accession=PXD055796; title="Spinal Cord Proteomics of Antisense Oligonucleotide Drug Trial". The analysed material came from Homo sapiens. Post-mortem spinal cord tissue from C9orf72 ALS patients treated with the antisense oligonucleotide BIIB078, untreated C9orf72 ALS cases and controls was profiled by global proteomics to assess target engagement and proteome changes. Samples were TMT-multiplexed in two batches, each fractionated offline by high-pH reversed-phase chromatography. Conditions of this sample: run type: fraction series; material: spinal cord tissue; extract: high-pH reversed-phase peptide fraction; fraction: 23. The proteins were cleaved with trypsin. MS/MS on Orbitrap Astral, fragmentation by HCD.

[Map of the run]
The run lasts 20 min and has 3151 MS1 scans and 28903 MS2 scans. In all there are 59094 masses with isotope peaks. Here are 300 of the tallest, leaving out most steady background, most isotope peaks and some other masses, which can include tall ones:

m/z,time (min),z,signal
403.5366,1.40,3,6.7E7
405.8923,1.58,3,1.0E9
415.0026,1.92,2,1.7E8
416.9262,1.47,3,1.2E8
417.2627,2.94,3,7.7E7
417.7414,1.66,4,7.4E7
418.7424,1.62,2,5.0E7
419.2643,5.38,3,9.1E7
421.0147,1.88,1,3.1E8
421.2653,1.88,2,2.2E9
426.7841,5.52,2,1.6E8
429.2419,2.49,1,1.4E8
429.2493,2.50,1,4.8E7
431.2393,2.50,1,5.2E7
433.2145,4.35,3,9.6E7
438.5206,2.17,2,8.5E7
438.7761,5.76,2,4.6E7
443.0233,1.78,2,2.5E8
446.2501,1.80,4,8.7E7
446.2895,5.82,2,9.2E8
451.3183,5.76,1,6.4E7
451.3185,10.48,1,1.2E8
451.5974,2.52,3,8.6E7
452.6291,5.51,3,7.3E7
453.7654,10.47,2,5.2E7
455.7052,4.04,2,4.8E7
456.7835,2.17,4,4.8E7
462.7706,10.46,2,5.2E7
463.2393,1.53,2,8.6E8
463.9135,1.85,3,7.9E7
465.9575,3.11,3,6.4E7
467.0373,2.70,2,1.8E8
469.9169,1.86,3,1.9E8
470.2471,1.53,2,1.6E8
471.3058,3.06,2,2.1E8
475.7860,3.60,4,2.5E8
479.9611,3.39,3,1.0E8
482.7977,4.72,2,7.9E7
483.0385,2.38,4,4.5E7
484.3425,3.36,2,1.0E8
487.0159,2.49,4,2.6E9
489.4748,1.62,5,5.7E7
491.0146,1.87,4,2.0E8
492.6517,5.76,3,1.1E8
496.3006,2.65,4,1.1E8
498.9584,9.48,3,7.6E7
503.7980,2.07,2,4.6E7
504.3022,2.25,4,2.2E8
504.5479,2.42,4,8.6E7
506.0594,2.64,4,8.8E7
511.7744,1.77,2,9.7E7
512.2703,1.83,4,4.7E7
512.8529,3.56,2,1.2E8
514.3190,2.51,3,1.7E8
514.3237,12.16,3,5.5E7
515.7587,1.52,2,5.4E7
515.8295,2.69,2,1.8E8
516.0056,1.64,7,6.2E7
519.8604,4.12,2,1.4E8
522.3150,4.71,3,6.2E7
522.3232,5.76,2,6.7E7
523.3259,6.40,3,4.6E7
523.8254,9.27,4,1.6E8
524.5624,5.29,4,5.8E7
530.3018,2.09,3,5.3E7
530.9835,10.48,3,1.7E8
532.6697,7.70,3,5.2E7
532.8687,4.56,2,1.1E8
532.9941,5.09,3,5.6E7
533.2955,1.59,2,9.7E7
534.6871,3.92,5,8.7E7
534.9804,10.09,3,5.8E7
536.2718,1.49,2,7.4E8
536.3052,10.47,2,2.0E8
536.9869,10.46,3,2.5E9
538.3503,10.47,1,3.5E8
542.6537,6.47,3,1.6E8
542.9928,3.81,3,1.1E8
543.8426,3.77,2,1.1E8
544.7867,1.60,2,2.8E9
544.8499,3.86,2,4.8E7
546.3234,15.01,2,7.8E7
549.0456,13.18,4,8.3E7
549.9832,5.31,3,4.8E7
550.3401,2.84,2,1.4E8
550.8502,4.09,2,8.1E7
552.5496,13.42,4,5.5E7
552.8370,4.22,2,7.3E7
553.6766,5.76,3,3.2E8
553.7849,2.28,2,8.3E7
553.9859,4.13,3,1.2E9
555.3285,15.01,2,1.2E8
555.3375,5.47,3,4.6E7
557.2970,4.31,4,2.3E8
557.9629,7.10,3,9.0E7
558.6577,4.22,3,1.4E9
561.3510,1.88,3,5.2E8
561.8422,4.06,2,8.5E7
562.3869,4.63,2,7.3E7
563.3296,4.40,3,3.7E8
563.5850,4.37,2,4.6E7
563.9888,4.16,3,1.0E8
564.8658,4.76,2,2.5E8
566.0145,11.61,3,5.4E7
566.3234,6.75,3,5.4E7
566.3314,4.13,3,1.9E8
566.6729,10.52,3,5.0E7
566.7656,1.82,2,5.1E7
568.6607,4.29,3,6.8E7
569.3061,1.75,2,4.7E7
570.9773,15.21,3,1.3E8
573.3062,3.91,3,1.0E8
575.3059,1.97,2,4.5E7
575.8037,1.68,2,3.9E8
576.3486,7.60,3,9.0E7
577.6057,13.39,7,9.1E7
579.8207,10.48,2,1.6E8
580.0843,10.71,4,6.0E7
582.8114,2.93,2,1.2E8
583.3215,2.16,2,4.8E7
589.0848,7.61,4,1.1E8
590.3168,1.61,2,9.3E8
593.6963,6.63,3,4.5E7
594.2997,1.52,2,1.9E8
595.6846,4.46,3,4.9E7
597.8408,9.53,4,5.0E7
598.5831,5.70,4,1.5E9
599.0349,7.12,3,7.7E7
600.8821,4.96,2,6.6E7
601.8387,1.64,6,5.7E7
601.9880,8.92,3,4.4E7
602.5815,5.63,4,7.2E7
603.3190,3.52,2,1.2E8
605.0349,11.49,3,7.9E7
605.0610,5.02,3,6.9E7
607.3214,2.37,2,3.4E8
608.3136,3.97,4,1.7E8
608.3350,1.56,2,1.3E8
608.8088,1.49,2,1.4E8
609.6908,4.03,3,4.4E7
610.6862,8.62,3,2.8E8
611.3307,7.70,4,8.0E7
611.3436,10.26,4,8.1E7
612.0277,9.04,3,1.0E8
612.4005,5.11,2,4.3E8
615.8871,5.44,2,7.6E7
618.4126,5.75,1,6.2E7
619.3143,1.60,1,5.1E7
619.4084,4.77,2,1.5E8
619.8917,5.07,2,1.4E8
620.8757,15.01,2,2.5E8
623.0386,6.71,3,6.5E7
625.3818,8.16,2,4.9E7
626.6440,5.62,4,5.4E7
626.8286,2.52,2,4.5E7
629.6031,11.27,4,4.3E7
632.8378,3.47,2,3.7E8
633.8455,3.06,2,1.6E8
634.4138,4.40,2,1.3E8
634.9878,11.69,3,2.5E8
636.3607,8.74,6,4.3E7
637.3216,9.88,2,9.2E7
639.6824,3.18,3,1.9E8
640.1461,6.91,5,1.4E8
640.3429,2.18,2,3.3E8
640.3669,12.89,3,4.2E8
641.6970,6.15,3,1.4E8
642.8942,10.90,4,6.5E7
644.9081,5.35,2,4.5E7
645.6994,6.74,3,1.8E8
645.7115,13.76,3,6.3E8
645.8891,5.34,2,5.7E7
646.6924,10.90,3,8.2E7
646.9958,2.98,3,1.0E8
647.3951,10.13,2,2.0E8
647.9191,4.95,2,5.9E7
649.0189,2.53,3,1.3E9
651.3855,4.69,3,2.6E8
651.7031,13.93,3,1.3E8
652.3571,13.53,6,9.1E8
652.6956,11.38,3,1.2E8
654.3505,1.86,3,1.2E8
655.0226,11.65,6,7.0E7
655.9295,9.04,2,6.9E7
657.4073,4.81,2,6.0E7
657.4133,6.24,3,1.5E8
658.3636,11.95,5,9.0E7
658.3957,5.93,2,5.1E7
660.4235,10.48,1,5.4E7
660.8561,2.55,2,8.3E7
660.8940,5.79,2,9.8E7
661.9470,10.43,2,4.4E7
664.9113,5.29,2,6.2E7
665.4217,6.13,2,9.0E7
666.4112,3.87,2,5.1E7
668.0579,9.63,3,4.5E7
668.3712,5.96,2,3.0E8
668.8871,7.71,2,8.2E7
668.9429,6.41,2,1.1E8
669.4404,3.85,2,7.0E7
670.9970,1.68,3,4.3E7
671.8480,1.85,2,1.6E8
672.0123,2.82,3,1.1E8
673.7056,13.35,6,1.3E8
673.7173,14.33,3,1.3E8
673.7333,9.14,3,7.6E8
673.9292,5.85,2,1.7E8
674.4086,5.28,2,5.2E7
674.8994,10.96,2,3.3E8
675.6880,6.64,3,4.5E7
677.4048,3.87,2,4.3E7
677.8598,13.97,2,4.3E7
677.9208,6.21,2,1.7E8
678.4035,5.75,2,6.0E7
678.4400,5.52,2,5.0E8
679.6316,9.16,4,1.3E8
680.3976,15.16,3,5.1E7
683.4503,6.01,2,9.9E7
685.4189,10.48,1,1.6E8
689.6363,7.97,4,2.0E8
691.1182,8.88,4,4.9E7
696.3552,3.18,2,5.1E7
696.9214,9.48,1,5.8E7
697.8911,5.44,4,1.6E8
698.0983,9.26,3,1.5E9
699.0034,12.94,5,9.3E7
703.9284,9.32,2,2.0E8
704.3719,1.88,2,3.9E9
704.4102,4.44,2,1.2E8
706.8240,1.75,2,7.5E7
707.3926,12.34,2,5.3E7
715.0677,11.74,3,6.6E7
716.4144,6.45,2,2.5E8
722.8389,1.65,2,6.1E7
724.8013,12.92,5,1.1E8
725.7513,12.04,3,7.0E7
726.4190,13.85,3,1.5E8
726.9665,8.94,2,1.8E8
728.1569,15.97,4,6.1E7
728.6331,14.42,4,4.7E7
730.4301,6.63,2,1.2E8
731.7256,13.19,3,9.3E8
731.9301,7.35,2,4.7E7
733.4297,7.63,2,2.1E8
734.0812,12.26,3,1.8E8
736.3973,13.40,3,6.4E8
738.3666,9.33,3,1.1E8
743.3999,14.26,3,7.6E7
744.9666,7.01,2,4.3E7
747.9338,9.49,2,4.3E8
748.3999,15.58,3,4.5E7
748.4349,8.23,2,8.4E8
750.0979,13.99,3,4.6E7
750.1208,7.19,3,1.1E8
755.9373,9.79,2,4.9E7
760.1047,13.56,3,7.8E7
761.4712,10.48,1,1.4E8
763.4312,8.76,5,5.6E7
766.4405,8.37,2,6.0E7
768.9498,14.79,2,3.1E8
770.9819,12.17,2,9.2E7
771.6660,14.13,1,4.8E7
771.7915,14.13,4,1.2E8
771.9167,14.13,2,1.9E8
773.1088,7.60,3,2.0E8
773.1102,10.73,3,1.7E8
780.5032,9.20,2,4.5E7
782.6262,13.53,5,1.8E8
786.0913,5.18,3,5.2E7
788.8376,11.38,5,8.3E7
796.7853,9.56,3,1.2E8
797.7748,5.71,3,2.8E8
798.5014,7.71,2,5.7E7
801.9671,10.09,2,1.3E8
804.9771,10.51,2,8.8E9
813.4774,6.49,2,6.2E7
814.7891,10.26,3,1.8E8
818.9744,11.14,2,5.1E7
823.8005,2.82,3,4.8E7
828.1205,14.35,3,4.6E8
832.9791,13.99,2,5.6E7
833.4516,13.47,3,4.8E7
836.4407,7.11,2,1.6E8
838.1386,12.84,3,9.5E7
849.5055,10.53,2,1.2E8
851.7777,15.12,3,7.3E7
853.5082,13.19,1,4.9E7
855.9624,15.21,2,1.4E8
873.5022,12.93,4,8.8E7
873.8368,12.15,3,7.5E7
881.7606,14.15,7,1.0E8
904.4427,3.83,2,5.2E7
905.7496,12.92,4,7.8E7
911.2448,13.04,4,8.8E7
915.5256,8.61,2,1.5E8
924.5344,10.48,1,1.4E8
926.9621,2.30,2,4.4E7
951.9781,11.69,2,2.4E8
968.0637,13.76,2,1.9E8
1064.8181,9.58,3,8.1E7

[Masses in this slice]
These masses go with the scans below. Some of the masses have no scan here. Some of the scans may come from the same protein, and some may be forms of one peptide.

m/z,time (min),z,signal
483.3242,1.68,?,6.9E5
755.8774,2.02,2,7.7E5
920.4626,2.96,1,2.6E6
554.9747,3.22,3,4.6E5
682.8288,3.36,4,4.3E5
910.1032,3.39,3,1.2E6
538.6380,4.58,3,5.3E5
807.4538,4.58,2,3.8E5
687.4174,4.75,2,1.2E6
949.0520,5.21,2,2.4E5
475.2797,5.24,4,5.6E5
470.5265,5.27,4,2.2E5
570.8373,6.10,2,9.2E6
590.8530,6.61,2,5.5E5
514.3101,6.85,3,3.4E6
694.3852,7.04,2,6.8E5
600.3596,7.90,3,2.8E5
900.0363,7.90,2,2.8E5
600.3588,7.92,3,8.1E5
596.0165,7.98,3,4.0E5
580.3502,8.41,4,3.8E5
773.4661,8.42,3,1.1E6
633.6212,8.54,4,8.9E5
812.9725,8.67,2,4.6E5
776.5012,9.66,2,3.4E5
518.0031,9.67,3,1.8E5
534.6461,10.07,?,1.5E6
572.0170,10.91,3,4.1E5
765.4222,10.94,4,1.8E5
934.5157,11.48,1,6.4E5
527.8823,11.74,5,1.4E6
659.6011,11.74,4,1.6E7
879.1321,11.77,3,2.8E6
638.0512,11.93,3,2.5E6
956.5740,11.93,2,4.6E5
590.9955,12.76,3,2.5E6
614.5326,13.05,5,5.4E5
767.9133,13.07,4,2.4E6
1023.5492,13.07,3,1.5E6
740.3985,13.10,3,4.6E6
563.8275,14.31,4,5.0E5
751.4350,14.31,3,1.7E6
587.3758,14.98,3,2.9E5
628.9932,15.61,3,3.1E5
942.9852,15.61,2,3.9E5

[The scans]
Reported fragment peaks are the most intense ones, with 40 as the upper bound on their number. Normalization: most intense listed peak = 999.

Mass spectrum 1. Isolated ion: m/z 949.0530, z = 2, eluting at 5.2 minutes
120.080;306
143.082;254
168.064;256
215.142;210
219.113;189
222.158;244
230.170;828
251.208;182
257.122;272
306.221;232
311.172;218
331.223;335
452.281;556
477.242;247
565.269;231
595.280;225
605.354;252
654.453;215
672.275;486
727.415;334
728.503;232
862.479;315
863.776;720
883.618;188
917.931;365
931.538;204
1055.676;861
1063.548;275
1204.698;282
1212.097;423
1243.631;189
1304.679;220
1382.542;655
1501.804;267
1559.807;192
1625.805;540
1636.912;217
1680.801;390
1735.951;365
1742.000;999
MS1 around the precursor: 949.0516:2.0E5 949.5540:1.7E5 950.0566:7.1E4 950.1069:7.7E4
Possible sequences:
1) (+304.21)-FQFDGDK(+304.21)K(+304.21) (95%)
From: 6-phosphogluconate dehydrogenase, decarboxylating (PGD, P52209)
Ions assigned: imm(F) = 120.08, b1 = 452.28, b3 = 727.42, y2 = 883.62, y4 = 1055.68

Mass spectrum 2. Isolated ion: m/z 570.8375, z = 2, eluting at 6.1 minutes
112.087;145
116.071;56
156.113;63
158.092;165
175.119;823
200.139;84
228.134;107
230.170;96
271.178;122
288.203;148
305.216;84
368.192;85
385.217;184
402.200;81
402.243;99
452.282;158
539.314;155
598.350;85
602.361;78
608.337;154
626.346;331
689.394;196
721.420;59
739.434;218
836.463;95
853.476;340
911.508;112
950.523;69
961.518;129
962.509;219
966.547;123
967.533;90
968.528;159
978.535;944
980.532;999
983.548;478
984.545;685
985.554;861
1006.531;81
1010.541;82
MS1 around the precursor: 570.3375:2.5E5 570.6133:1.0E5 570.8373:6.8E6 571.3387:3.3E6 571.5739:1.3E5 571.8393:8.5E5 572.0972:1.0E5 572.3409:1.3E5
Possible sequences:
1) (+304.21)-FSSLNLR (99%)
From: Vimentin (VIM, P08670)
Ions assigned: imm(R-NH3) = 112.09, y1-NH3 = 158.09, y1 = 175.12, y2-NH3 = 271.18, y2 = 288.20, tag ion = 305.22, y3-NH3 = 385.22, SSLN internal = 402.20, y3 = 402.24, b1 = 452.28, b2 = 539.31, a3 = 598.35, y5 = 602.36, b3-H2O = 608.34, b3 = 626.35, y6 = 689.39, b4-H2O = 721.42, b4 = 739.43, b5 = 853.48

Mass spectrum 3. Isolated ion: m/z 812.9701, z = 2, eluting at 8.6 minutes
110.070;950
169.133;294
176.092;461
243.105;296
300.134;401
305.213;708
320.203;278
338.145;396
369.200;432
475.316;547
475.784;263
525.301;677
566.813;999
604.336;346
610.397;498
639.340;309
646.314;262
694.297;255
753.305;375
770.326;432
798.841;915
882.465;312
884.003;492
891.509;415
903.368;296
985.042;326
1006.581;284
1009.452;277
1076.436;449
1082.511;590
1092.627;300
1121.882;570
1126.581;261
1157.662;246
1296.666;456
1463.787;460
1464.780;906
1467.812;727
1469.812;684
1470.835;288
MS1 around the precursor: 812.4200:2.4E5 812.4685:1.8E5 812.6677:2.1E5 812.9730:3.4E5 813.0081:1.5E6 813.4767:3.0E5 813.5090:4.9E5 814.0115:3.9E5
Possible sequences:
1) (+304.21)-YGLIQAAAVATSR (90%)
From: Plexin-B1 (PLXNB1, O43157)
Ions assigned: tag ion = 305.21, b2 = 525.30, y6 = 604.34, a3 = 610.40, b8 = 1092.63, y12 = 1157.66

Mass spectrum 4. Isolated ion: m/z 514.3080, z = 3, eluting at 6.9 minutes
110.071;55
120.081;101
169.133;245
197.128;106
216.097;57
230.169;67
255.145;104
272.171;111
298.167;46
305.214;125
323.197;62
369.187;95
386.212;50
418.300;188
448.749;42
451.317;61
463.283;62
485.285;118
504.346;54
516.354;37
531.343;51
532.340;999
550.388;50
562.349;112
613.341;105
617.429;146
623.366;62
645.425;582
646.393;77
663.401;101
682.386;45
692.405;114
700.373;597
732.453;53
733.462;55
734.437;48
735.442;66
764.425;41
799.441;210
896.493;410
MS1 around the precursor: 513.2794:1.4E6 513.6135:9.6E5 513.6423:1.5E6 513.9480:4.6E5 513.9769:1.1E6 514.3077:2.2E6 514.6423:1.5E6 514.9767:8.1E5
Possible sequences:
1) (+304.21)-LNIPVSQVNPR (99%)
From: Sodium/potassium-transporting ATPase subunit alpha-3 (ATP1A3, P13637) (or a close relative)
Ions assigned: PV-CO internal = 169.13, PV internal = 197.13, SQ internal = 216.10, y2-NH3 = 255.15, y2 = 272.17, tag ion = 305.21, y3-NH3 = 369.19, y3 = 386.21, b1 = 418.30, y8++ = 448.75, y4 = 485.29, a2 = 504.35, b2 = 532.34, y5 = 613.34, a3 = 617.43, b3 = 645.43, y6 = 700.37, y7 = 799.44, y8 = 896.49

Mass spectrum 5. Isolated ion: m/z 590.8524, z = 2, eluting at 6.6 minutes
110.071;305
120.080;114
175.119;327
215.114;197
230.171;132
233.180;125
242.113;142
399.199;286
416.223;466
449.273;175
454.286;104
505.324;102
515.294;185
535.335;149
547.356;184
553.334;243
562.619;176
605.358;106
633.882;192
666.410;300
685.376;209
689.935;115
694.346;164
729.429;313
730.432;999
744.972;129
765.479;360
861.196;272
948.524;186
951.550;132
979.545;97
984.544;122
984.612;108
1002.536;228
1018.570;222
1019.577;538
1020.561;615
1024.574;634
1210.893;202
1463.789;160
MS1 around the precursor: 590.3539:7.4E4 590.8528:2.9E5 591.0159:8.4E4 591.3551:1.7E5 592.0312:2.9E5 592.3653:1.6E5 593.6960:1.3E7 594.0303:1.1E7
Possible sequences:
1) (+304.21)-FTLVPSGR (99%)
From: Nectin-2 (NECTIN2, Q92692)
Ions assigned: imm(F) = 120.08, y1 = 175.12, y2-NH3 = 215.11, PSG internal = 242.11, y4-NH3 = 399.20, y4 = 416.22, y5 = 515.29, b2 = 553.33, b3 = 666.41, y7 = 729.43, b4 = 765.48

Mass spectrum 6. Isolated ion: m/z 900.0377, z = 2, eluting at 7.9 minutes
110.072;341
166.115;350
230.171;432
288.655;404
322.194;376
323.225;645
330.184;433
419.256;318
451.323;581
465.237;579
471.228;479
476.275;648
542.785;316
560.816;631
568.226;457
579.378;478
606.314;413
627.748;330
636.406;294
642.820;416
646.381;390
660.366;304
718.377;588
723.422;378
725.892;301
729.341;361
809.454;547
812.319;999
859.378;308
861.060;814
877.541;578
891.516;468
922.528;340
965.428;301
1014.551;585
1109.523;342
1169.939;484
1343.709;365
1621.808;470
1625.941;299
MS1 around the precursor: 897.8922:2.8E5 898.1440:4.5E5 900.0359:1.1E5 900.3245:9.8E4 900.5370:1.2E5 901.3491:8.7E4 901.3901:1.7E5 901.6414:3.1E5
Possible sequences:
1) (+304.21)-NGGIYLLANQK(+304.21) (99%)
From: Glutamine-dependent NAD(+) synthetase (NADSYN1, Q6IA69)
Ions assigned: b1 = 419.26, y1 = 451.32, b2 = 476.28, y2 = 579.38, b4 = 646.38, b5 = 809.45, y5 = 877.54, parent-NH3++ = 891.52, b6 = 922.53

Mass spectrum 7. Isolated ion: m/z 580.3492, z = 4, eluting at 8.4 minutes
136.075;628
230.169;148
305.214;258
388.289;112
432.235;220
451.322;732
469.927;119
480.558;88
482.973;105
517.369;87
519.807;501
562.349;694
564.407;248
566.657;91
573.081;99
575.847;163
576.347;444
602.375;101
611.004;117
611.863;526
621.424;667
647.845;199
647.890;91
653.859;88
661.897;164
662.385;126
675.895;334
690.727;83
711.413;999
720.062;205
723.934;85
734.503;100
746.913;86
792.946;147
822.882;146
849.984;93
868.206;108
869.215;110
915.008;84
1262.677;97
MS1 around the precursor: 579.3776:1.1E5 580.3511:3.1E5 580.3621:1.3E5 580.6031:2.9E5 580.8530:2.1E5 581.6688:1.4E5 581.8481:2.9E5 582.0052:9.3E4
Possible sequences:
1) (+304.21)-DK(+304.21)GEIAQAYIGLK(+304.21) (99%)
From: Unconventional myosin-Va (MYO5A, Q9Y4I1)
Ions assigned: imm(Y) = 136.08, tag ion = 305.21, y1 = 451.32, b4++ = 519.81, y2 = 564.41, parent-H2O++++ = 575.85, b5++ = 576.35, b6++ = 611.86, y3 = 621.42, b7++ = 675.90, b8++ = 711.41, y4 = 734.50, b9++ = 792.95

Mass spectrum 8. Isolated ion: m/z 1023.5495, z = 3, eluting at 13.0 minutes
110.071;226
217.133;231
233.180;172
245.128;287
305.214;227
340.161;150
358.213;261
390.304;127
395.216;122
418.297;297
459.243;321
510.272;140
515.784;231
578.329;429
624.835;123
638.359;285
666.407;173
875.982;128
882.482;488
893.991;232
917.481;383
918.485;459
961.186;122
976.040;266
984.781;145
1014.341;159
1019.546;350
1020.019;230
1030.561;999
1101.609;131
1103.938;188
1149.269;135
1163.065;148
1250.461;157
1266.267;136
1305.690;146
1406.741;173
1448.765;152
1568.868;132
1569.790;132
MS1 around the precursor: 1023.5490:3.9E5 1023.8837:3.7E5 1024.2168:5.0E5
Possible sequences:
1) (+304.21)-LC(+57.02)PGGQLPFLLYGTEVHTDTNK(+304.21) (90%)
From: Chloride intracellular channel protein 1 (CLIC1, O00299)
Ions assigned: imm(H) = 110.07, tag ion = 305.21, PGGQ internal = 340.16, LPF internal = 358.21, a1 = 390.30, b1 = 418.30, y6++ = 510.27, b2 = 578.33, y3 = 666.41, y5 = 882.48, b6 = 917.48, y6 = 1019.55, b7 = 1030.56

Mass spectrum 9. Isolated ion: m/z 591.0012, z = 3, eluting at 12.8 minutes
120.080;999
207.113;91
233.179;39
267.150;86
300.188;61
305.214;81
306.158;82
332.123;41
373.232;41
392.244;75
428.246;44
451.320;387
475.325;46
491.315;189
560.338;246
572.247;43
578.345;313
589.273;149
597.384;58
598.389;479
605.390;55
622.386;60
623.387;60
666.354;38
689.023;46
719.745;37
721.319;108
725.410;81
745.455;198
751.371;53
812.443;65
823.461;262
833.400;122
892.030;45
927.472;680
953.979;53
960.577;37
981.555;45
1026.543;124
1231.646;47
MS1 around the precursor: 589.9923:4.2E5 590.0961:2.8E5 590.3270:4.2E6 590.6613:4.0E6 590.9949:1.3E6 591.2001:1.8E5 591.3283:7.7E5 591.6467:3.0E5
Possible sequences:
1) (+304.21)-SVSFSDVFFK(+304.21) (99%)
From: NADH dehydrogenase [ubiquinone] 1 beta subcomplex subunit 3 (NDUFB3, O43676)
Ions assigned: imm(F) = 120.08, tag ion = 305.21, y3++ = 373.23, b1 = 392.24, y1 = 451.32, b2 = 491.32, b3-H2O = 560.34, b3 = 578.35, y2 = 598.39, b4 = 725.41, y3 = 745.46, b5 = 812.44, b6 = 927.47, b7 = 1026.54
Probably mixed in: (+304.21)-LGFSNIIMPGEMR (3+, m/z 590.32): y2 = 306.16, y5 = 589.27, b3 = 622.39, b5 = 823.46, y7 = 833.40

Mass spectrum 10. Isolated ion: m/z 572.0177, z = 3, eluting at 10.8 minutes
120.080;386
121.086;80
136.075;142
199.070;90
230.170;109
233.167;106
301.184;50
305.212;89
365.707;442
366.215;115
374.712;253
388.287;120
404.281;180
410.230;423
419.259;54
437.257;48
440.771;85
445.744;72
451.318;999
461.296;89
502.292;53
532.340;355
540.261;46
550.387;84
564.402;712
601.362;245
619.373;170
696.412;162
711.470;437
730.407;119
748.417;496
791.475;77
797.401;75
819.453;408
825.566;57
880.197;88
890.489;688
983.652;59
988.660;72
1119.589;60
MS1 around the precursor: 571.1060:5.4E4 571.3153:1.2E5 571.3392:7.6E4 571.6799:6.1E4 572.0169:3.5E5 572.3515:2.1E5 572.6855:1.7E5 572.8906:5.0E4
Possible sequences:
1) (+304.21)-VGASEAALFLK(+304.21) (99%)
From: Epidermal growth factor receptor substrate 15-like 1 (EPS15L1, Q9UBC2)
Ions assigned: imm(F) = 120.08, tag ion = 305.21, b1 = 404.28, y1 = 451.32, b2 = 461.30, b3 = 532.34, y2 = 564.40, b4-H2O = 601.36, b4 = 619.37, y3 = 711.47, b5-H2O = 730.41, b5 = 748.42, b6 = 819.45, b7 = 890.49

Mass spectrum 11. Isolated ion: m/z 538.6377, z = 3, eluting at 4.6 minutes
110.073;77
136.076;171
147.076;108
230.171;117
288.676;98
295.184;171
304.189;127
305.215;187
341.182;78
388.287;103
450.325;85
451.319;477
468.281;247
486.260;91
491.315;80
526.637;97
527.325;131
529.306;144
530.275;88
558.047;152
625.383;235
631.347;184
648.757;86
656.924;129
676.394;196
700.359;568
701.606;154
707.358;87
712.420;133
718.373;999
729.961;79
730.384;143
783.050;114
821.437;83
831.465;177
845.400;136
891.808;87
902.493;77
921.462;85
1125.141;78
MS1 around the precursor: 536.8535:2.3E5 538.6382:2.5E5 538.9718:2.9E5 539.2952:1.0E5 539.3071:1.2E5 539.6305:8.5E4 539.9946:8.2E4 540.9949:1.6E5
Possible sequences:
1) (+304.21)-YYSIASSSK(+304.21) (99%)
From: NADPH--cytochrome P450 reductase (POR, P16435)
Ions assigned: imm(Y) = 136.08, y3-H2O++ = 304.19, tag ion = 305.22, y1 = 451.32, b1 = 468.28, y3 = 625.38, b2 = 631.35, b3-H2O = 700.36, y4 = 712.42, b3 = 718.37, b4 = 831.47, b5 = 902.49

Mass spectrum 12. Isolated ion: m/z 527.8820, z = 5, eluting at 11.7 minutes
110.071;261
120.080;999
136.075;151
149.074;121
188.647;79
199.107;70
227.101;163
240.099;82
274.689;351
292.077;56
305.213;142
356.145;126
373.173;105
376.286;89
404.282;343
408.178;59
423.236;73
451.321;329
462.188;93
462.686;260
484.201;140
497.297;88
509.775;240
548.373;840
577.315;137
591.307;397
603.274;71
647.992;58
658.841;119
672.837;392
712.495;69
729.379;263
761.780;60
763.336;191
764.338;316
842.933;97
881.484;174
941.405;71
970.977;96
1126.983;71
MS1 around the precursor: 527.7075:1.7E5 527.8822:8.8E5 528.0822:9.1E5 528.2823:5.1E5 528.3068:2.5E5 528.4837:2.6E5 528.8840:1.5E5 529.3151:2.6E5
Possible sequences:
1) (+304.21)-VLGFC(+57.02)HYYLPEEQFPK(+304.21) (99%)
From: Sodium/potassium-transporting ATPase subunit alpha-3 (ATP1A3, P13637)
Ions assigned: imm(H) = 110.07, imm(F) = 120.08, imm(Y) = 136.08, PE-CO internal = 199.11, PE internal = 227.10, y2++ = 274.69, tag ion = 305.21, PEE internal = 356.15, a1 = 376.29, b1 = 404.28, y1 = 451.32, PEEQ internal = 484.20, b6++ = 509.78, y2 = 548.37, b7++ = 591.31, b8++ = 672.84, b9++ = 729.38, b5 = 881.48, b13++ = 970.98

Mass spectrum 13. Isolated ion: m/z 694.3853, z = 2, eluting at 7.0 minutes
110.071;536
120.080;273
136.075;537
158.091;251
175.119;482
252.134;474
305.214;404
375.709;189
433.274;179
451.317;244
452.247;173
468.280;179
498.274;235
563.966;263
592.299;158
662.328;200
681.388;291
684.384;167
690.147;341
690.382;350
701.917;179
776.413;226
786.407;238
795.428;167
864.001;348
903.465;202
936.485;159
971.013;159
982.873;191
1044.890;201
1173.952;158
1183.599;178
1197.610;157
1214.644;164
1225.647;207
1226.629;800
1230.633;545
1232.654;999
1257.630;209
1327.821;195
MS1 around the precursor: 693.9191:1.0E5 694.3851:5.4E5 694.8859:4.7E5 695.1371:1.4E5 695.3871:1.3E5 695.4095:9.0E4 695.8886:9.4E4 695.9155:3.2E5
Possible sequences:
1) (+304.21)-FTQNLSAFR (70%)
From: Exportin-7 (XPO7, Q9UIA9), if the peptide is right
Ions assigned: imm(F) = 120.08, y1-NH3 = 158.09, y1 = 175.12, tag ion = 305.21, b3 = 681.39, b4 = 795.43, y8 = 936.49

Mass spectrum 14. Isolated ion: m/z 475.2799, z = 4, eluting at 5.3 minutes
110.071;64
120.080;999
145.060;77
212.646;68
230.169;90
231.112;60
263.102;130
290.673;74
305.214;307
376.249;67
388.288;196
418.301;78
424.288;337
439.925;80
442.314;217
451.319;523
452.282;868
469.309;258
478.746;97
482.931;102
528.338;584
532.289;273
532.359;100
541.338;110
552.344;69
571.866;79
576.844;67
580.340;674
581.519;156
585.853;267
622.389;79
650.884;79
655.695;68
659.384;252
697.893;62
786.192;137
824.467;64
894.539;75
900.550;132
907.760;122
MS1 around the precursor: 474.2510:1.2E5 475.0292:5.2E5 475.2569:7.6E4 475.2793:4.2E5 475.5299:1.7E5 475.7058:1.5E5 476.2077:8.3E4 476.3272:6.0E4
Possible sequences:
1) (+304.21)-FQFDGDK(+304.21)K(+304.21) selected as M+1 (99%)
From: 6-phosphogluconate dehydrogenase, decarboxylating (PGD, P52209)
Ions assigned: imm(F) = 120.08, FD internal = 263.10, tag ion = 305.21, a1 = 424.29, y6+++ = 439.93, y2++ = 442.31, y1 = 451.32, b1 = 452.28, y4++ = 528.34, a2 = 552.34, y5-H2O++ = 576.84, b2 = 580.34, y5++ = 585.85, y6++ = 659.38

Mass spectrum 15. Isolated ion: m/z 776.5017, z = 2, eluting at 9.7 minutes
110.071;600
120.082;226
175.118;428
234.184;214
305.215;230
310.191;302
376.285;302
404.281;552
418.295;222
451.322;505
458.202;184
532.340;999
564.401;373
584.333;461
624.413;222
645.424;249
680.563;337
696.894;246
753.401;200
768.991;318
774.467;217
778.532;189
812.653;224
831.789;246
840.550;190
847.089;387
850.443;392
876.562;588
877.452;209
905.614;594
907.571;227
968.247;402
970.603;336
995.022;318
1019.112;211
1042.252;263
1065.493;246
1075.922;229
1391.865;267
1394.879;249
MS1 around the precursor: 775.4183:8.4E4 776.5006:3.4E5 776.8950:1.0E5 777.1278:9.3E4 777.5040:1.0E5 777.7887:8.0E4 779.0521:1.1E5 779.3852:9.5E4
Possible sequences:
1) (+304.21)-VQLETIIK(+304.21) (99%)
From: Epidermal growth factor receptor substrate 15-like 1 (EPS15L1, Q9UBC2)
Ions assigned: tag ion = 305.22, a1 = 376.29, b1 = 404.28, y1 = 451.32, b2 = 532.34, y2 = 564.40, b3 = 645.42, b4 = 774.47, y4 = 778.53, y5 = 907.57

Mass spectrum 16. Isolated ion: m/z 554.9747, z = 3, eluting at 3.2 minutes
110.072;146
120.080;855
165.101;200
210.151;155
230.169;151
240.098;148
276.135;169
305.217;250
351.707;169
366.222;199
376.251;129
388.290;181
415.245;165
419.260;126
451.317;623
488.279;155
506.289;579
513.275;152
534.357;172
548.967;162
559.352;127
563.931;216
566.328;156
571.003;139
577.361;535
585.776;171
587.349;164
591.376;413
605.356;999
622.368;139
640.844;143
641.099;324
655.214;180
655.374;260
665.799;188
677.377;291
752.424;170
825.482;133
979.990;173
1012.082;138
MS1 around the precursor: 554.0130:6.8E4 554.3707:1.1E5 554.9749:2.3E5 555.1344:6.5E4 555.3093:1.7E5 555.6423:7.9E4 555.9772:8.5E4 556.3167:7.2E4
Possible sequences:
1) (+304.21)-NSVFQQGM(+15.99)K(+304.21) (99%)
From: Sodium/potassium-transporting ATPase subunit alpha-3 (ATP1A3, P13637) (or a close relative)
Ions assigned: imm(F) = 120.08, FQ internal = 276.14, b1 = 419.26, y1 = 451.32, b2-H2O = 488.28, b2 = 506.29, y2-CH4SO = 534.36, parent-H2O+++ = 548.97, a3 = 577.36, b3-H2O = 587.35, y3-CH4SO = 591.38, b3 = 605.36, y3 = 655.37, b4 = 752.42

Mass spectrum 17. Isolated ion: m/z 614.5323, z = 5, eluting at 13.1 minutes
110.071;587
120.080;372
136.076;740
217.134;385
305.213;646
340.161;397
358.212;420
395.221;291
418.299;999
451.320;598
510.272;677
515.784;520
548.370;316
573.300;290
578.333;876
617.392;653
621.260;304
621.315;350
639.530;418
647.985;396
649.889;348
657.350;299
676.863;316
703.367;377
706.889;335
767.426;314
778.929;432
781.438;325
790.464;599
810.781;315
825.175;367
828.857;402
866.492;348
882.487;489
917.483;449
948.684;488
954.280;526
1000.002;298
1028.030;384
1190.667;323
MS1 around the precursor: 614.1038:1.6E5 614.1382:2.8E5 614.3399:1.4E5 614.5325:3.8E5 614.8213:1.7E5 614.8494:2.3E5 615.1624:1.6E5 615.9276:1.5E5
The same neutral mass as scan 8, at another charge and at about the same time. Recurring here: scan 8's b1, b2, b6, y5 and y6++.
Possible sequences:
1) (+304.21)-LC(+57.02)PGGQLPFLLYGTEVHTDTNK(+304.21) (90%)
From: Chloride intracellular channel protein 1 (CLIC1, O00299)
Ions assigned: imm(H) = 110.07, imm(F) = 120.08, imm(Y) = 136.08, tag ion = 305.21, PGGQ internal = 340.16, LPF internal = 358.21, b1 = 418.30, y1 = 451.32, y6++ = 510.27, b2 = 578.33, y10++ = 703.37, y4 = 781.44, y5 = 882.49, b6 = 917.48

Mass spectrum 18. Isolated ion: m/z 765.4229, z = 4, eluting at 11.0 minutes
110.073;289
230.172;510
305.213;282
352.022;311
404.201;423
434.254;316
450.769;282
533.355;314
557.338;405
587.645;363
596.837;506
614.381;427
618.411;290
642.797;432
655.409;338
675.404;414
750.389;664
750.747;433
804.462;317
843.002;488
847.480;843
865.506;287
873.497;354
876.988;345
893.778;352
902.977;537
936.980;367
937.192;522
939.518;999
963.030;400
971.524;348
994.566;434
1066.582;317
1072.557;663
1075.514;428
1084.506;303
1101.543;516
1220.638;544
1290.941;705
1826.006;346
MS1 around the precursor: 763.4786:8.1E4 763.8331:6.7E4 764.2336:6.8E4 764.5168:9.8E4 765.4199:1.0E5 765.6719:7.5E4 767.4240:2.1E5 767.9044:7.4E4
Possible sequences:
1) (+304.21)-MSNTSFVIQHFADK(+304.21)VEYK(+304.21) selected as M+2 (45%)
From: Unconventional myosin-Vc (MYO5C, Q9NQX4), if the peptide is right
Ions assigned: imm(H) = 110.07, tag ion = 305.21, y2 = 614.38, y8++ = 804.46

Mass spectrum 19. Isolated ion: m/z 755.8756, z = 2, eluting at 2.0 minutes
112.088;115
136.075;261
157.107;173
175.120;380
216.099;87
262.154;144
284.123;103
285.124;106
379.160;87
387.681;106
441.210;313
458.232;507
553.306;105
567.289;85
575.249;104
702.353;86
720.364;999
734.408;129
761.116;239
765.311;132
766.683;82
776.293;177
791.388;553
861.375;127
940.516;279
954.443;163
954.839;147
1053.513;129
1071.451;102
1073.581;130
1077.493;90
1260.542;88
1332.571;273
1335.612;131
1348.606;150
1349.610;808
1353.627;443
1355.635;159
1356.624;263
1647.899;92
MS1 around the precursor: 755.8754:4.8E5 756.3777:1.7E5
Possible sequences:
1) (+304.21)-ENQDYVPGER (99%)
From: Plexin-B1 (PLXNB1, O43157)
Ions assigned: imm(Y) = 136.08, y1-H2O = 157.11, y1 = 175.12, PGE internal = 284.12, y4-NH3 = 441.21, y4 = 458.23, y6-H2O = 702.35, y6 = 720.36, b4 = 791.39, b5 = 954.44, b6 = 1053.51, y9 = 1077.49

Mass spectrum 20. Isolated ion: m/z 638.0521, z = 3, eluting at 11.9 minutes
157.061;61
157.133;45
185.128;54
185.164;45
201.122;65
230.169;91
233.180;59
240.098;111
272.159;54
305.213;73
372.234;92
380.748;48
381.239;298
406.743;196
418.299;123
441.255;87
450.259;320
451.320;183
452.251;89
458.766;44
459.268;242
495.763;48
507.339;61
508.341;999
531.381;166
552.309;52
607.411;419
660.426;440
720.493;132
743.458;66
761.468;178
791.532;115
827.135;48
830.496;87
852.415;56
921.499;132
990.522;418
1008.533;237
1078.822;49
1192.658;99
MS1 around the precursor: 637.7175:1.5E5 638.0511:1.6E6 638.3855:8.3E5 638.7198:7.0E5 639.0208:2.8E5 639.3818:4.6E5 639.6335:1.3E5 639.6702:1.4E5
Possible sequences:
1) (+304.21)-LLETC(+57.02)SIALVGK(+304.21) (99%)
From: CTP synthase 1 (CTPS1, P17812)
Ions assigned: IA-CO internal = 157.13, IA internal = 185.13, SI internal = 201.12, SIA internal = 272.16, tag ion = 305.21, b1 = 418.30, y1 = 451.32, y2 = 508.34, b2 = 531.38, y3 = 607.41, b3 = 660.43, y4 = 720.49, b4-H2O = 743.46, b4 = 761.47, y5 = 791.53, b5 = 921.50, b6-H2O = 990.52, b6 = 1008.53, b8 = 1192.66

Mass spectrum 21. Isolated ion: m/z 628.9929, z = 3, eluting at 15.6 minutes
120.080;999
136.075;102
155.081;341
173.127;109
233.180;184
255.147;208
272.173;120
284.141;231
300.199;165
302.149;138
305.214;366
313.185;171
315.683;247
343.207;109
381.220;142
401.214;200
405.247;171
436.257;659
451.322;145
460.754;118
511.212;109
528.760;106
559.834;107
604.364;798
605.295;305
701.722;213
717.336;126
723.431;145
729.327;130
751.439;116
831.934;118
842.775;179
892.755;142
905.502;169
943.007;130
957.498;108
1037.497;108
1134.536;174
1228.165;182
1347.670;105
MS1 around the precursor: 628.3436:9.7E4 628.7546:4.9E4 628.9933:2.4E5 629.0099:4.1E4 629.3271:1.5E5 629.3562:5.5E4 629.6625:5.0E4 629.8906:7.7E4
Possible sequences:
1) (+304.21)-ALDFPGFLDMMAPR (99%)
From: F-BAR and double SH3 domains protein 1 (FCHSD1, Q86WN1)
Ions assigned: imm(F) = 120.08, y2-NH3 = 255.15, y2 = 272.17, FPG internal = 302.15, tag ion = 305.21, y3 = 343.21, b3 = 604.36, y5 = 605.30, b4 = 751.44, b6 = 905.50, y9 = 1037.50, y10 = 1134.54

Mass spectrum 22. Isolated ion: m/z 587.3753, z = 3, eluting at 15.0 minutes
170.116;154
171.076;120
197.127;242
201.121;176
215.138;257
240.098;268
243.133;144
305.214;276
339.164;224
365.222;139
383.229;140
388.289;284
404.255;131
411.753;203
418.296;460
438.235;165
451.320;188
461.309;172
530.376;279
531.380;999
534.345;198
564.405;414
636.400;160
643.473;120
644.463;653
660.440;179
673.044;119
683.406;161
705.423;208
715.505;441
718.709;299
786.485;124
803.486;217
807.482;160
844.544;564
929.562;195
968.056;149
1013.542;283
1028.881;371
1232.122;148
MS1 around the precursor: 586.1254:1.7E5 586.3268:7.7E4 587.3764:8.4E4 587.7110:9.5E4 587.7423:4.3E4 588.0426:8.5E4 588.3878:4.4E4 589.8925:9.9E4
Possible sequences:
1) (+304.21)-ILLAELE(-18.01)QLK(+304.21) (85%)
From: Vimentin (VIM, P08670)
Ions assigned: tag ion = 305.21, b1 = 418.30, y1 = 451.32, b2 = 531.38, y2 = 564.41, b3 = 644.46, b4 = 715.51, y4 = 803.49, b5 = 844.54

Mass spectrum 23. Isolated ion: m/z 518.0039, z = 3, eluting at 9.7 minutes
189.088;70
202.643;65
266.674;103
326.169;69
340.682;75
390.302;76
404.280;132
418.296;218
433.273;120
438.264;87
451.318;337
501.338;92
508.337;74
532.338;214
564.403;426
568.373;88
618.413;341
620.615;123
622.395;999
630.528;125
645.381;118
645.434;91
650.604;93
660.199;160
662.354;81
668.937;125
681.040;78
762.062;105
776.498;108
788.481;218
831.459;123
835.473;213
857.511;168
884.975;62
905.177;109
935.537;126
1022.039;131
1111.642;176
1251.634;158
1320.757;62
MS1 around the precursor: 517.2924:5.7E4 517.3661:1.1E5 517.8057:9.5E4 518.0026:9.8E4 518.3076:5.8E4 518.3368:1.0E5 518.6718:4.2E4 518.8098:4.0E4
Same neutral mass as scan 15, in a different charge state and at about the same time. The peaks in common include scan 15's b1, b2, y1 and y2.
Possible sequences:
1) (+304.21)-VQLETIIK(+304.21) (99%)
From: Epidermal growth factor receptor substrate 15-like 1 (EPS15L1, Q9UBC2)
Ions assigned: b1 = 404.28, y1 = 451.32, b2 = 532.34, y2 = 564.40, parent++ = 776.50, b5-H2O = 857.51

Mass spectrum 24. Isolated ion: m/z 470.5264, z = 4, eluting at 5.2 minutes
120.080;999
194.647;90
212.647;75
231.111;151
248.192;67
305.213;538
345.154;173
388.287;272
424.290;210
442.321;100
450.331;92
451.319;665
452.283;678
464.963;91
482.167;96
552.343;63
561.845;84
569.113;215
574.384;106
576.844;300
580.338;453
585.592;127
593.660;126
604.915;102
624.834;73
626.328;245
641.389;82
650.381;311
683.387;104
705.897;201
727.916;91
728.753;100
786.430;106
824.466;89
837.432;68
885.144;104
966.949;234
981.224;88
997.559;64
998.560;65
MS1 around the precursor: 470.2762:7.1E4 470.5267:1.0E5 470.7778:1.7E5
Possible sequences:
1) (+304.21)-FQFDGD(-18.01)K(+304.21)K(+304.21) (45%)
2) (+304.21)-FQFD(-18.01)GDK(+304.21)K(+304.21) (45%)
From: 6-phosphogluconate dehydrogenase, decarboxylating (PGD, P52209)
Ions assigned (best match): imm(F) = 120.08, tag ion = 305.21, a1 = 424.29, y2++ = 442.32, y1 = 451.32, b1 = 452.28, a2 = 552.34, y5++ = 576.84, b2 = 580.34, y6++ = 650.38, b7-H2O++ = 705.90

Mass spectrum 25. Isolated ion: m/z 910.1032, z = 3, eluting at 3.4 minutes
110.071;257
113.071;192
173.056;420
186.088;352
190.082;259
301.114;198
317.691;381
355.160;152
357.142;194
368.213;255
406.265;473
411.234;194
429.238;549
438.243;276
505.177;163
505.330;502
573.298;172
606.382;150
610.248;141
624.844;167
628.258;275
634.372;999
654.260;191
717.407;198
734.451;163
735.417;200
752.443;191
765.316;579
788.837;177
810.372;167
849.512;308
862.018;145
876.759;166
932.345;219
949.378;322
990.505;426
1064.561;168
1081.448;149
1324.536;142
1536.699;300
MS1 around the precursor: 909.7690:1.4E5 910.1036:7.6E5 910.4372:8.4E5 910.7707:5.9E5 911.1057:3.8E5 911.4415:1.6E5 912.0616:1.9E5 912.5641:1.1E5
Possible sequences:
1) (+304.21)-TVETR(+0.98)DGQVINETSQHHDDLE (90%)
From: Vimentin (VIM, P08670)
Ions assigned: imm(H) = 110.07, DG internal = 173.06, GQ internal = 186.09, DGQ internal = 301.11, b1 = 406.27, b5-NH3++ = 438.24, HHDD internal = 505.18, b2 = 505.33, a3 = 606.38, y5-H2O = 610.25, y5 = 628.26, b3 = 634.37, y11-NH3++ = 654.26, b4-H2O = 717.41, b4 = 735.42, y6 = 765.32, b6-NH3 = 990.51, b7 = 1064.56, y9 = 1081.45, y11 = 1324.54, y13 = 1536.70

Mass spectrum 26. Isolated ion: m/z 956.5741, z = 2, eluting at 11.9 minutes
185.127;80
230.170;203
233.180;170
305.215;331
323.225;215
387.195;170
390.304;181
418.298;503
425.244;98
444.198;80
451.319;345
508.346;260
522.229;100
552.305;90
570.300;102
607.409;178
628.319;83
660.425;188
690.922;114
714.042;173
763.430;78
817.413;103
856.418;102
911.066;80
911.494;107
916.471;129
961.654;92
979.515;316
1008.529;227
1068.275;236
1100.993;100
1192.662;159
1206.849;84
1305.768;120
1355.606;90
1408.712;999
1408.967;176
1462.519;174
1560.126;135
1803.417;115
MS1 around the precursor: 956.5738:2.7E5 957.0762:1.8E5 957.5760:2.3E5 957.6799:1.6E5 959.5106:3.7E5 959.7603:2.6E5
The same neutral mass as scan 20, at another charge and at about the same time. The peaks in common include that scan's b1, b3, b6, b8, y1, y2 and y3.
Possible sequences:
1) (+304.21)-LLETC(+57.02)SIALVGK(+304.21) (99%)
From: CTP synthase 1 (CTPS1, P17812)
Ions assigned: tag ion = 305.22, a1 = 390.30, b1 = 418.30, y1 = 451.32, y2 = 508.35, y3 = 607.41, b3 = 660.43, b6 = 1008.53, b8 = 1192.66

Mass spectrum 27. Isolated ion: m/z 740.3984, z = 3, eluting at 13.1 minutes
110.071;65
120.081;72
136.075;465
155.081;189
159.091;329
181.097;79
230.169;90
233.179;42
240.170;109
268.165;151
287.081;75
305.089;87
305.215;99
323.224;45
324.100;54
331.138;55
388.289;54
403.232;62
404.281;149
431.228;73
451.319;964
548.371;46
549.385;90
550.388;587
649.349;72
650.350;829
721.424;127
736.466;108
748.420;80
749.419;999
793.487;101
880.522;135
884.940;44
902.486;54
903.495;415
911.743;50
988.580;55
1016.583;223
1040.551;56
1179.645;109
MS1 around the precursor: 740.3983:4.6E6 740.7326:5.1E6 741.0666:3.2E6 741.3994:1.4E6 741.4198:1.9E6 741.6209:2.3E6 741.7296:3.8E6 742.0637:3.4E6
Possible sequences:
1) (+304.21)-VMDVPGLYC(+57.02)SGWVK(+304.21) (99%)
From: NADPH:adrenodoxin oxidoreductase, mitochondrial (FDXR, P22570)
Ions assigned: imm(Y) = 136.08, PG internal = 155.08, imm(W) = 159.09, PGL internal = 268.17, C(+57.02)SG-H2O internal = 287.08, C(+57.02)SG internal = 305.09, tag ion = 305.22, YC(+57.02) internal = 324.10, SGW internal = 331.14, b1 = 404.28, PGLY internal = 431.23, y1 = 451.32, y2 = 550.39, b3 = 650.35, a4 = 721.42, y3 = 736.47, b4 = 749.42, y4 = 793.49, y5 = 880.52, b6 = 903.50, a7 = 988.58, b7 = 1016.58, y6 = 1040.55, b8 = 1179.65

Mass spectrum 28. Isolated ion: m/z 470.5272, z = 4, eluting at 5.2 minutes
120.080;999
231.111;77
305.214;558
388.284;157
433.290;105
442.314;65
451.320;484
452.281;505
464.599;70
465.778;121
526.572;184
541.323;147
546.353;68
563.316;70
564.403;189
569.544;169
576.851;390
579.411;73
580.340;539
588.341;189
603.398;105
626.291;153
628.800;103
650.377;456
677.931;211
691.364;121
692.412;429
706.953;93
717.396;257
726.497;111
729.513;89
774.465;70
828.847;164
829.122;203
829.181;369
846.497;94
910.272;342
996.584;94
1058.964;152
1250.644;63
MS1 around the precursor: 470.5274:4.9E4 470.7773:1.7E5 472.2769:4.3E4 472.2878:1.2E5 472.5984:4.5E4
Possible sequences:
1) (+304.21)-FQFDGD(-18.01)K(+304.21)K(+304.21) (45%)
2) (+304.21)-FQFD(-18.01)GDK(+304.21)K(+304.21) (45%)
From: 6-phosphogluconate dehydrogenase, decarboxylating (PGD, P52209)
Ions assigned (best match): imm(F) = 120.08, tag ion = 305.21, y2++ = 442.31, y1 = 451.32, b1 = 452.28, b2-NH3 = 563.32, y5++ = 576.85, b2 = 580.34, y6++ = 650.38

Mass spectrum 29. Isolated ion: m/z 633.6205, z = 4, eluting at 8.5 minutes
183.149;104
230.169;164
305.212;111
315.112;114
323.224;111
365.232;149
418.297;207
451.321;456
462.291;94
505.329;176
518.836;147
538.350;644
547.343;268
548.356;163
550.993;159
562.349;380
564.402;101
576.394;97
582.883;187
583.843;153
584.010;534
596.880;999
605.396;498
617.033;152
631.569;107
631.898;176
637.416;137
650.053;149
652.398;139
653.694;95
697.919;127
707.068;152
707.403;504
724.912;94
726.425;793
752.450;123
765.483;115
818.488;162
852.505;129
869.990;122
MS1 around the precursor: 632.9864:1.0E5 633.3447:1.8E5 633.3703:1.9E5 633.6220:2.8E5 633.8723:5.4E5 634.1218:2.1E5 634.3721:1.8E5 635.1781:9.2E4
Possible sequences:
1) (+304.21)-K(+304.21)ADIGVAMGIAGSDVSK(+304.21) (99%)
From: Sodium/potassium-transporting ATPase subunit alpha-3 (ATP1A3, P13637) (or a close relative)
Ions assigned: tag ion = 305.21, y1 = 451.32, b3++ = 462.29, b4++ = 518.84, y2 = 538.35, b5++ = 547.34, b6++ = 596.88, y3 = 637.42, b8++ = 697.92, b9++ = 726.43, y4 = 752.45, b11++ = 818.49

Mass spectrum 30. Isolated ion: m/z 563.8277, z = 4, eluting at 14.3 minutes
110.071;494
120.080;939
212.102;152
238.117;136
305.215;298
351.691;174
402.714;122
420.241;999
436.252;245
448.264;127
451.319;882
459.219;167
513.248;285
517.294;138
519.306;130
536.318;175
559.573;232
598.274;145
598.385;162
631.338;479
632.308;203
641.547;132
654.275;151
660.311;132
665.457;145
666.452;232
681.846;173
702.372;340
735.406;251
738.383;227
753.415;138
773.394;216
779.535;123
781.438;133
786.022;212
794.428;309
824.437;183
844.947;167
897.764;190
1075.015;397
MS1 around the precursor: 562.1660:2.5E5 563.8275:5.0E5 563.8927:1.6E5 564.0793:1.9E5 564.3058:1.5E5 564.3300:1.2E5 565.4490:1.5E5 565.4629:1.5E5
Possible sequences:
1) (+304.21)-DPNAFLFDHLLTLK(+304.21) (99%)
From: Eukaryotic translation initiation factor 3 subunit M (EIF3M, Q7L2H7)
Ions assigned: imm(H) = 110.07, imm(F) = 120.08, PN internal = 212.10, tag ion = 305.22, b1 = 420.24, y1 = 451.32, LFDH internal = 513.25, b2 = 517.29, parent-NH3++++ = 559.57, b3 = 631.34, y3 = 665.46, b4 = 702.37, b11++ = 794.43, b12++ = 844.95

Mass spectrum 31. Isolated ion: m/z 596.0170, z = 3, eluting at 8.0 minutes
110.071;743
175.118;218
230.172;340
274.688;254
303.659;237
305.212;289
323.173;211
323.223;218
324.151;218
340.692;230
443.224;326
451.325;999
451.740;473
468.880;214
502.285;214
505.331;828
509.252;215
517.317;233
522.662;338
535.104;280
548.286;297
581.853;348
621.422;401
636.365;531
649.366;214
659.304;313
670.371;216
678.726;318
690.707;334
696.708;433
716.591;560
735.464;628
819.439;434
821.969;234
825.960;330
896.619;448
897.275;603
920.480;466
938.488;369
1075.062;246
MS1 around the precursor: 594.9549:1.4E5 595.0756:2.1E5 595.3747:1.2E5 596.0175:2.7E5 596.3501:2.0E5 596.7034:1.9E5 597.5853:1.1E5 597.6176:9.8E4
Possible sequences:
1) (+304.21)-SLMNSTINGIK(+304.21) (99%)
From: Unconventional myosin-Vc (MYO5C, Q9NQX4)
Ions assigned: tag ion = 305.21, y1 = 451.33, b2 = 505.33, y3 = 621.42, b3 = 636.37, y4 = 735.46, b5-H2O = 819.44, b6-H2O = 920.48, b6 = 938.49

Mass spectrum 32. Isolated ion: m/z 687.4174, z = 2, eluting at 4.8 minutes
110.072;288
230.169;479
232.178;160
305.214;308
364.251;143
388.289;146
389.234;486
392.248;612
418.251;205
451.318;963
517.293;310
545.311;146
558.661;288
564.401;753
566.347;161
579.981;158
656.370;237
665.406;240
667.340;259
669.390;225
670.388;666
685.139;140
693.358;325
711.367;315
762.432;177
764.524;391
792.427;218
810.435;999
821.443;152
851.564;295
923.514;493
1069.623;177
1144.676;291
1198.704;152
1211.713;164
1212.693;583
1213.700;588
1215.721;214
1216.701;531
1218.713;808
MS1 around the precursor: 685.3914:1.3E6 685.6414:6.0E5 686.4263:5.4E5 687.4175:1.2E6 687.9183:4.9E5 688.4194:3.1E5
Possible sequences:
1) (+304.21)-SMSTVLK(+304.21) (50%)
2) (+304.21)-SMSTVIK(+304.21) (50%)
From: Plasma membrane calcium-transporting ATPase 1 (ATP2B1, P20020) (or a close relative)
Ions assigned (best match): tag ion = 305.21, a1 = 364.25, b1 = 392.25, y1 = 451.32, y2 = 564.40, b4-H2O = 693.36, b4 = 711.37, y4 = 764.52, b5-H2O = 792.43, b5 = 810.44, y5 = 851.56, b6 = 923.51

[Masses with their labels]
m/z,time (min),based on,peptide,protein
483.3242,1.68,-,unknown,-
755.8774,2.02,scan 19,(+304.21)-ENQDYVPGER,PLXNB1
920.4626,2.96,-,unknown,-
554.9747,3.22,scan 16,(+304.21)-NSVFQQGM(+15.99)K(+304.21),ATP1A3 (or a close relative)
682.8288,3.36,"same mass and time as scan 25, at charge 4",(+304.21)-TVETR(+0.98)DGQVINETSQHHDDLE,VIM
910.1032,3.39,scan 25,(+304.21)-TVETR(+0.98)DGQVINETSQHHDDLE,VIM
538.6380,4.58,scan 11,(+304.21)-YYSIASSSK(+304.21),POR
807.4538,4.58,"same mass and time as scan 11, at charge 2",(+304.21)-YYSIASSSK(+304.21),POR
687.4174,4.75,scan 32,(+304.21)-SMSTVLK(+304.21) (I or L uncertain),ATP2B1 (or a close relative)
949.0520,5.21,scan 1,(+304.21)-FQFDGDK(+304.21)K(+304.21),PGD
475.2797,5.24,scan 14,(+304.21)-FQFDGDK(+304.21)K(+304.21) selected as M+1,PGD
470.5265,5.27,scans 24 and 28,(+304.21)-FQFDGD(-18.01)K(+304.21)K(+304.21) (site uncertain),PGD
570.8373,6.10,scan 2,(+304.21)-FSSLNLR,VIM
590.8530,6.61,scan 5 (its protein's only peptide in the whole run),(+304.21)-FTLVPSGR,NECTIN2 (rests on one peptide)
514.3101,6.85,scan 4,(+304.21)-LNIPVSQVNPR,ATP1A3 (or a close relative)
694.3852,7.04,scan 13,(+304.21)-FTQNLSAFR (uncertain),"XPO7, if the peptide is right"
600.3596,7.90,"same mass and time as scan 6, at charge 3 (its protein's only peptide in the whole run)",(+304.21)-NGGIYLLANQK(+304.21),NADSYN1 (rests on one peptide)
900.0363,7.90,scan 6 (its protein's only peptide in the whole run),(+304.21)-NGGIYLLANQK(+304.21),NADSYN1 (rests on one peptide)
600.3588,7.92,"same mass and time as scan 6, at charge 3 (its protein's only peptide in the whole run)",(+304.21)-NGGIYLLANQK(+304.21),NADSYN1 (rests on one peptide)
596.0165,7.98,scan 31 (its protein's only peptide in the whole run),(+304.21)-SLMNSTINGIK(+304.21),MYO5C (rests on one peptide)
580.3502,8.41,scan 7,(+304.21)-DK(+304.21)GEIAQAYIGLK(+304.21),MYO5A
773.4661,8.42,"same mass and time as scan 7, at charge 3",(+304.21)-DK(+304.21)GEIAQAYIGLK(+304.21),MYO5A
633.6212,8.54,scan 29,(+304.21)-K(+304.21)ADIGVAMGIAGSDVSK(+304.21),ATP1A3 (or a close relative)
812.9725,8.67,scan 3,(+304.21)-YGLIQAAAVATSR,PLXNB1
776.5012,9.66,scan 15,(+304.21)-VQLETIIK(+304.21),EPS15L1
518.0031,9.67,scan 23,(+304.21)-VQLETIIK(+304.21),EPS15L1
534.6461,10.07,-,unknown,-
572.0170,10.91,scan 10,(+304.21)-VGASEAALFLK(+304.21),EPS15L1
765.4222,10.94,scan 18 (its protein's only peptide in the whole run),(+304.21)-MSNTSFVIQHFADK(+304.21)VEYK(+304.21) selected as M+2 (only a guess),"MYO5C, if the peptide is right (rests on one peptide)"
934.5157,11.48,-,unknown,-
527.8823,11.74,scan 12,(+304.21)-VLGFC(+57.02)HYYLPEEQFPK(+304.21),ATP1A3
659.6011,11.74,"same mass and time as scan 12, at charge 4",(+304.21)-VLGFC(+57.02)HYYLPEEQFPK(+304.21),ATP1A3
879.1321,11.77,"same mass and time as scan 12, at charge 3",(+304.21)-VLGFC(+57.02)HYYLPEEQFPK(+304.21),ATP1A3
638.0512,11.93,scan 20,(+304.21)-LLETC(+57.02)SIALVGK(+304.21),CTPS1
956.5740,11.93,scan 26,(+304.21)-LLETC(+57.02)SIALVGK(+304.21),CTPS1
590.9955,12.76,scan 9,(+304.21)-SVSFSDVFFK(+304.21),NDUFB3
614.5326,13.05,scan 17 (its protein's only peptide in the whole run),(+304.21)-LC(+57.02)PGGQLPFLLYGTEVHTDTNK(+304.21),CLIC1 (rests on one peptide)
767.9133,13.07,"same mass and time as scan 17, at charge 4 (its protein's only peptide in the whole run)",(+304.21)-LC(+57.02)PGGQLPFLLYGTEVHTDTNK(+304.21),CLIC1 (rests on one peptide)
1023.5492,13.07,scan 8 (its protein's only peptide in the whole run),(+304.21)-LC(+57.02)PGGQLPFLLYGTEVHTDTNK(+304.21),CLIC1 (rests on one peptide)
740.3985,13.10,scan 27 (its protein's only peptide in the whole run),(+304.21)-VMDVPGLYC(+57.02)SGWVK(+304.21),FDXR (rests on one peptide)
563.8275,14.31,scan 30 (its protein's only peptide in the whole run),(+304.21)-DPNAFLFDHLLTLK(+304.21),EIF3M (rests on one peptide)
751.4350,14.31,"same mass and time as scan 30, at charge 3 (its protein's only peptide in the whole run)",(+304.21)-DPNAFLFDHLLTLK(+304.21),EIF3M (rests on one peptide)
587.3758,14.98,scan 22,(+304.21)-ILLAELE(-18.01)QLK(+304.21),VIM
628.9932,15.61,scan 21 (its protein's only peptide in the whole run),(+304.21)-ALDFPGFLDMMAPR,FCHSD1 (rests on one peptide)
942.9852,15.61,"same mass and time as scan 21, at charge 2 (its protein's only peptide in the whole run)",(+304.21)-ALDFPGFLDMMAPR,FCHSD1 (rests on one peptide)

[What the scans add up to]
- Scans 2, 22 and 25: 3 peptides of Vimentin (VIM, P08670). These scans cover residues 130-139, 418-424 and 446-466 of its 466 residues.
- Scans 3 and 19: 2 peptides of Plexin-B1 (PLXNB1, O43157). These scans cover residues 273-285 and 1860-1869 of its 2135 residues.
- Scans 4, 12, 16 and 29: 4 peptides of Sodium/potassium-transporting ATPase subunit alpha-3 (ATP1A3, P13637). These scans cover residues 542-557, 638-648, 717-733 and 932-940 of its 1013 residues. 3 of the peptides could also come from a close relative.
- Scans 10, 15 and 23: 2 peptides of Epidermal growth factor receptor substrate 15-like 1 (EPS15L1, Q9UBC2). These scans cover residues 34-44 and 524-531 of its 864 residues.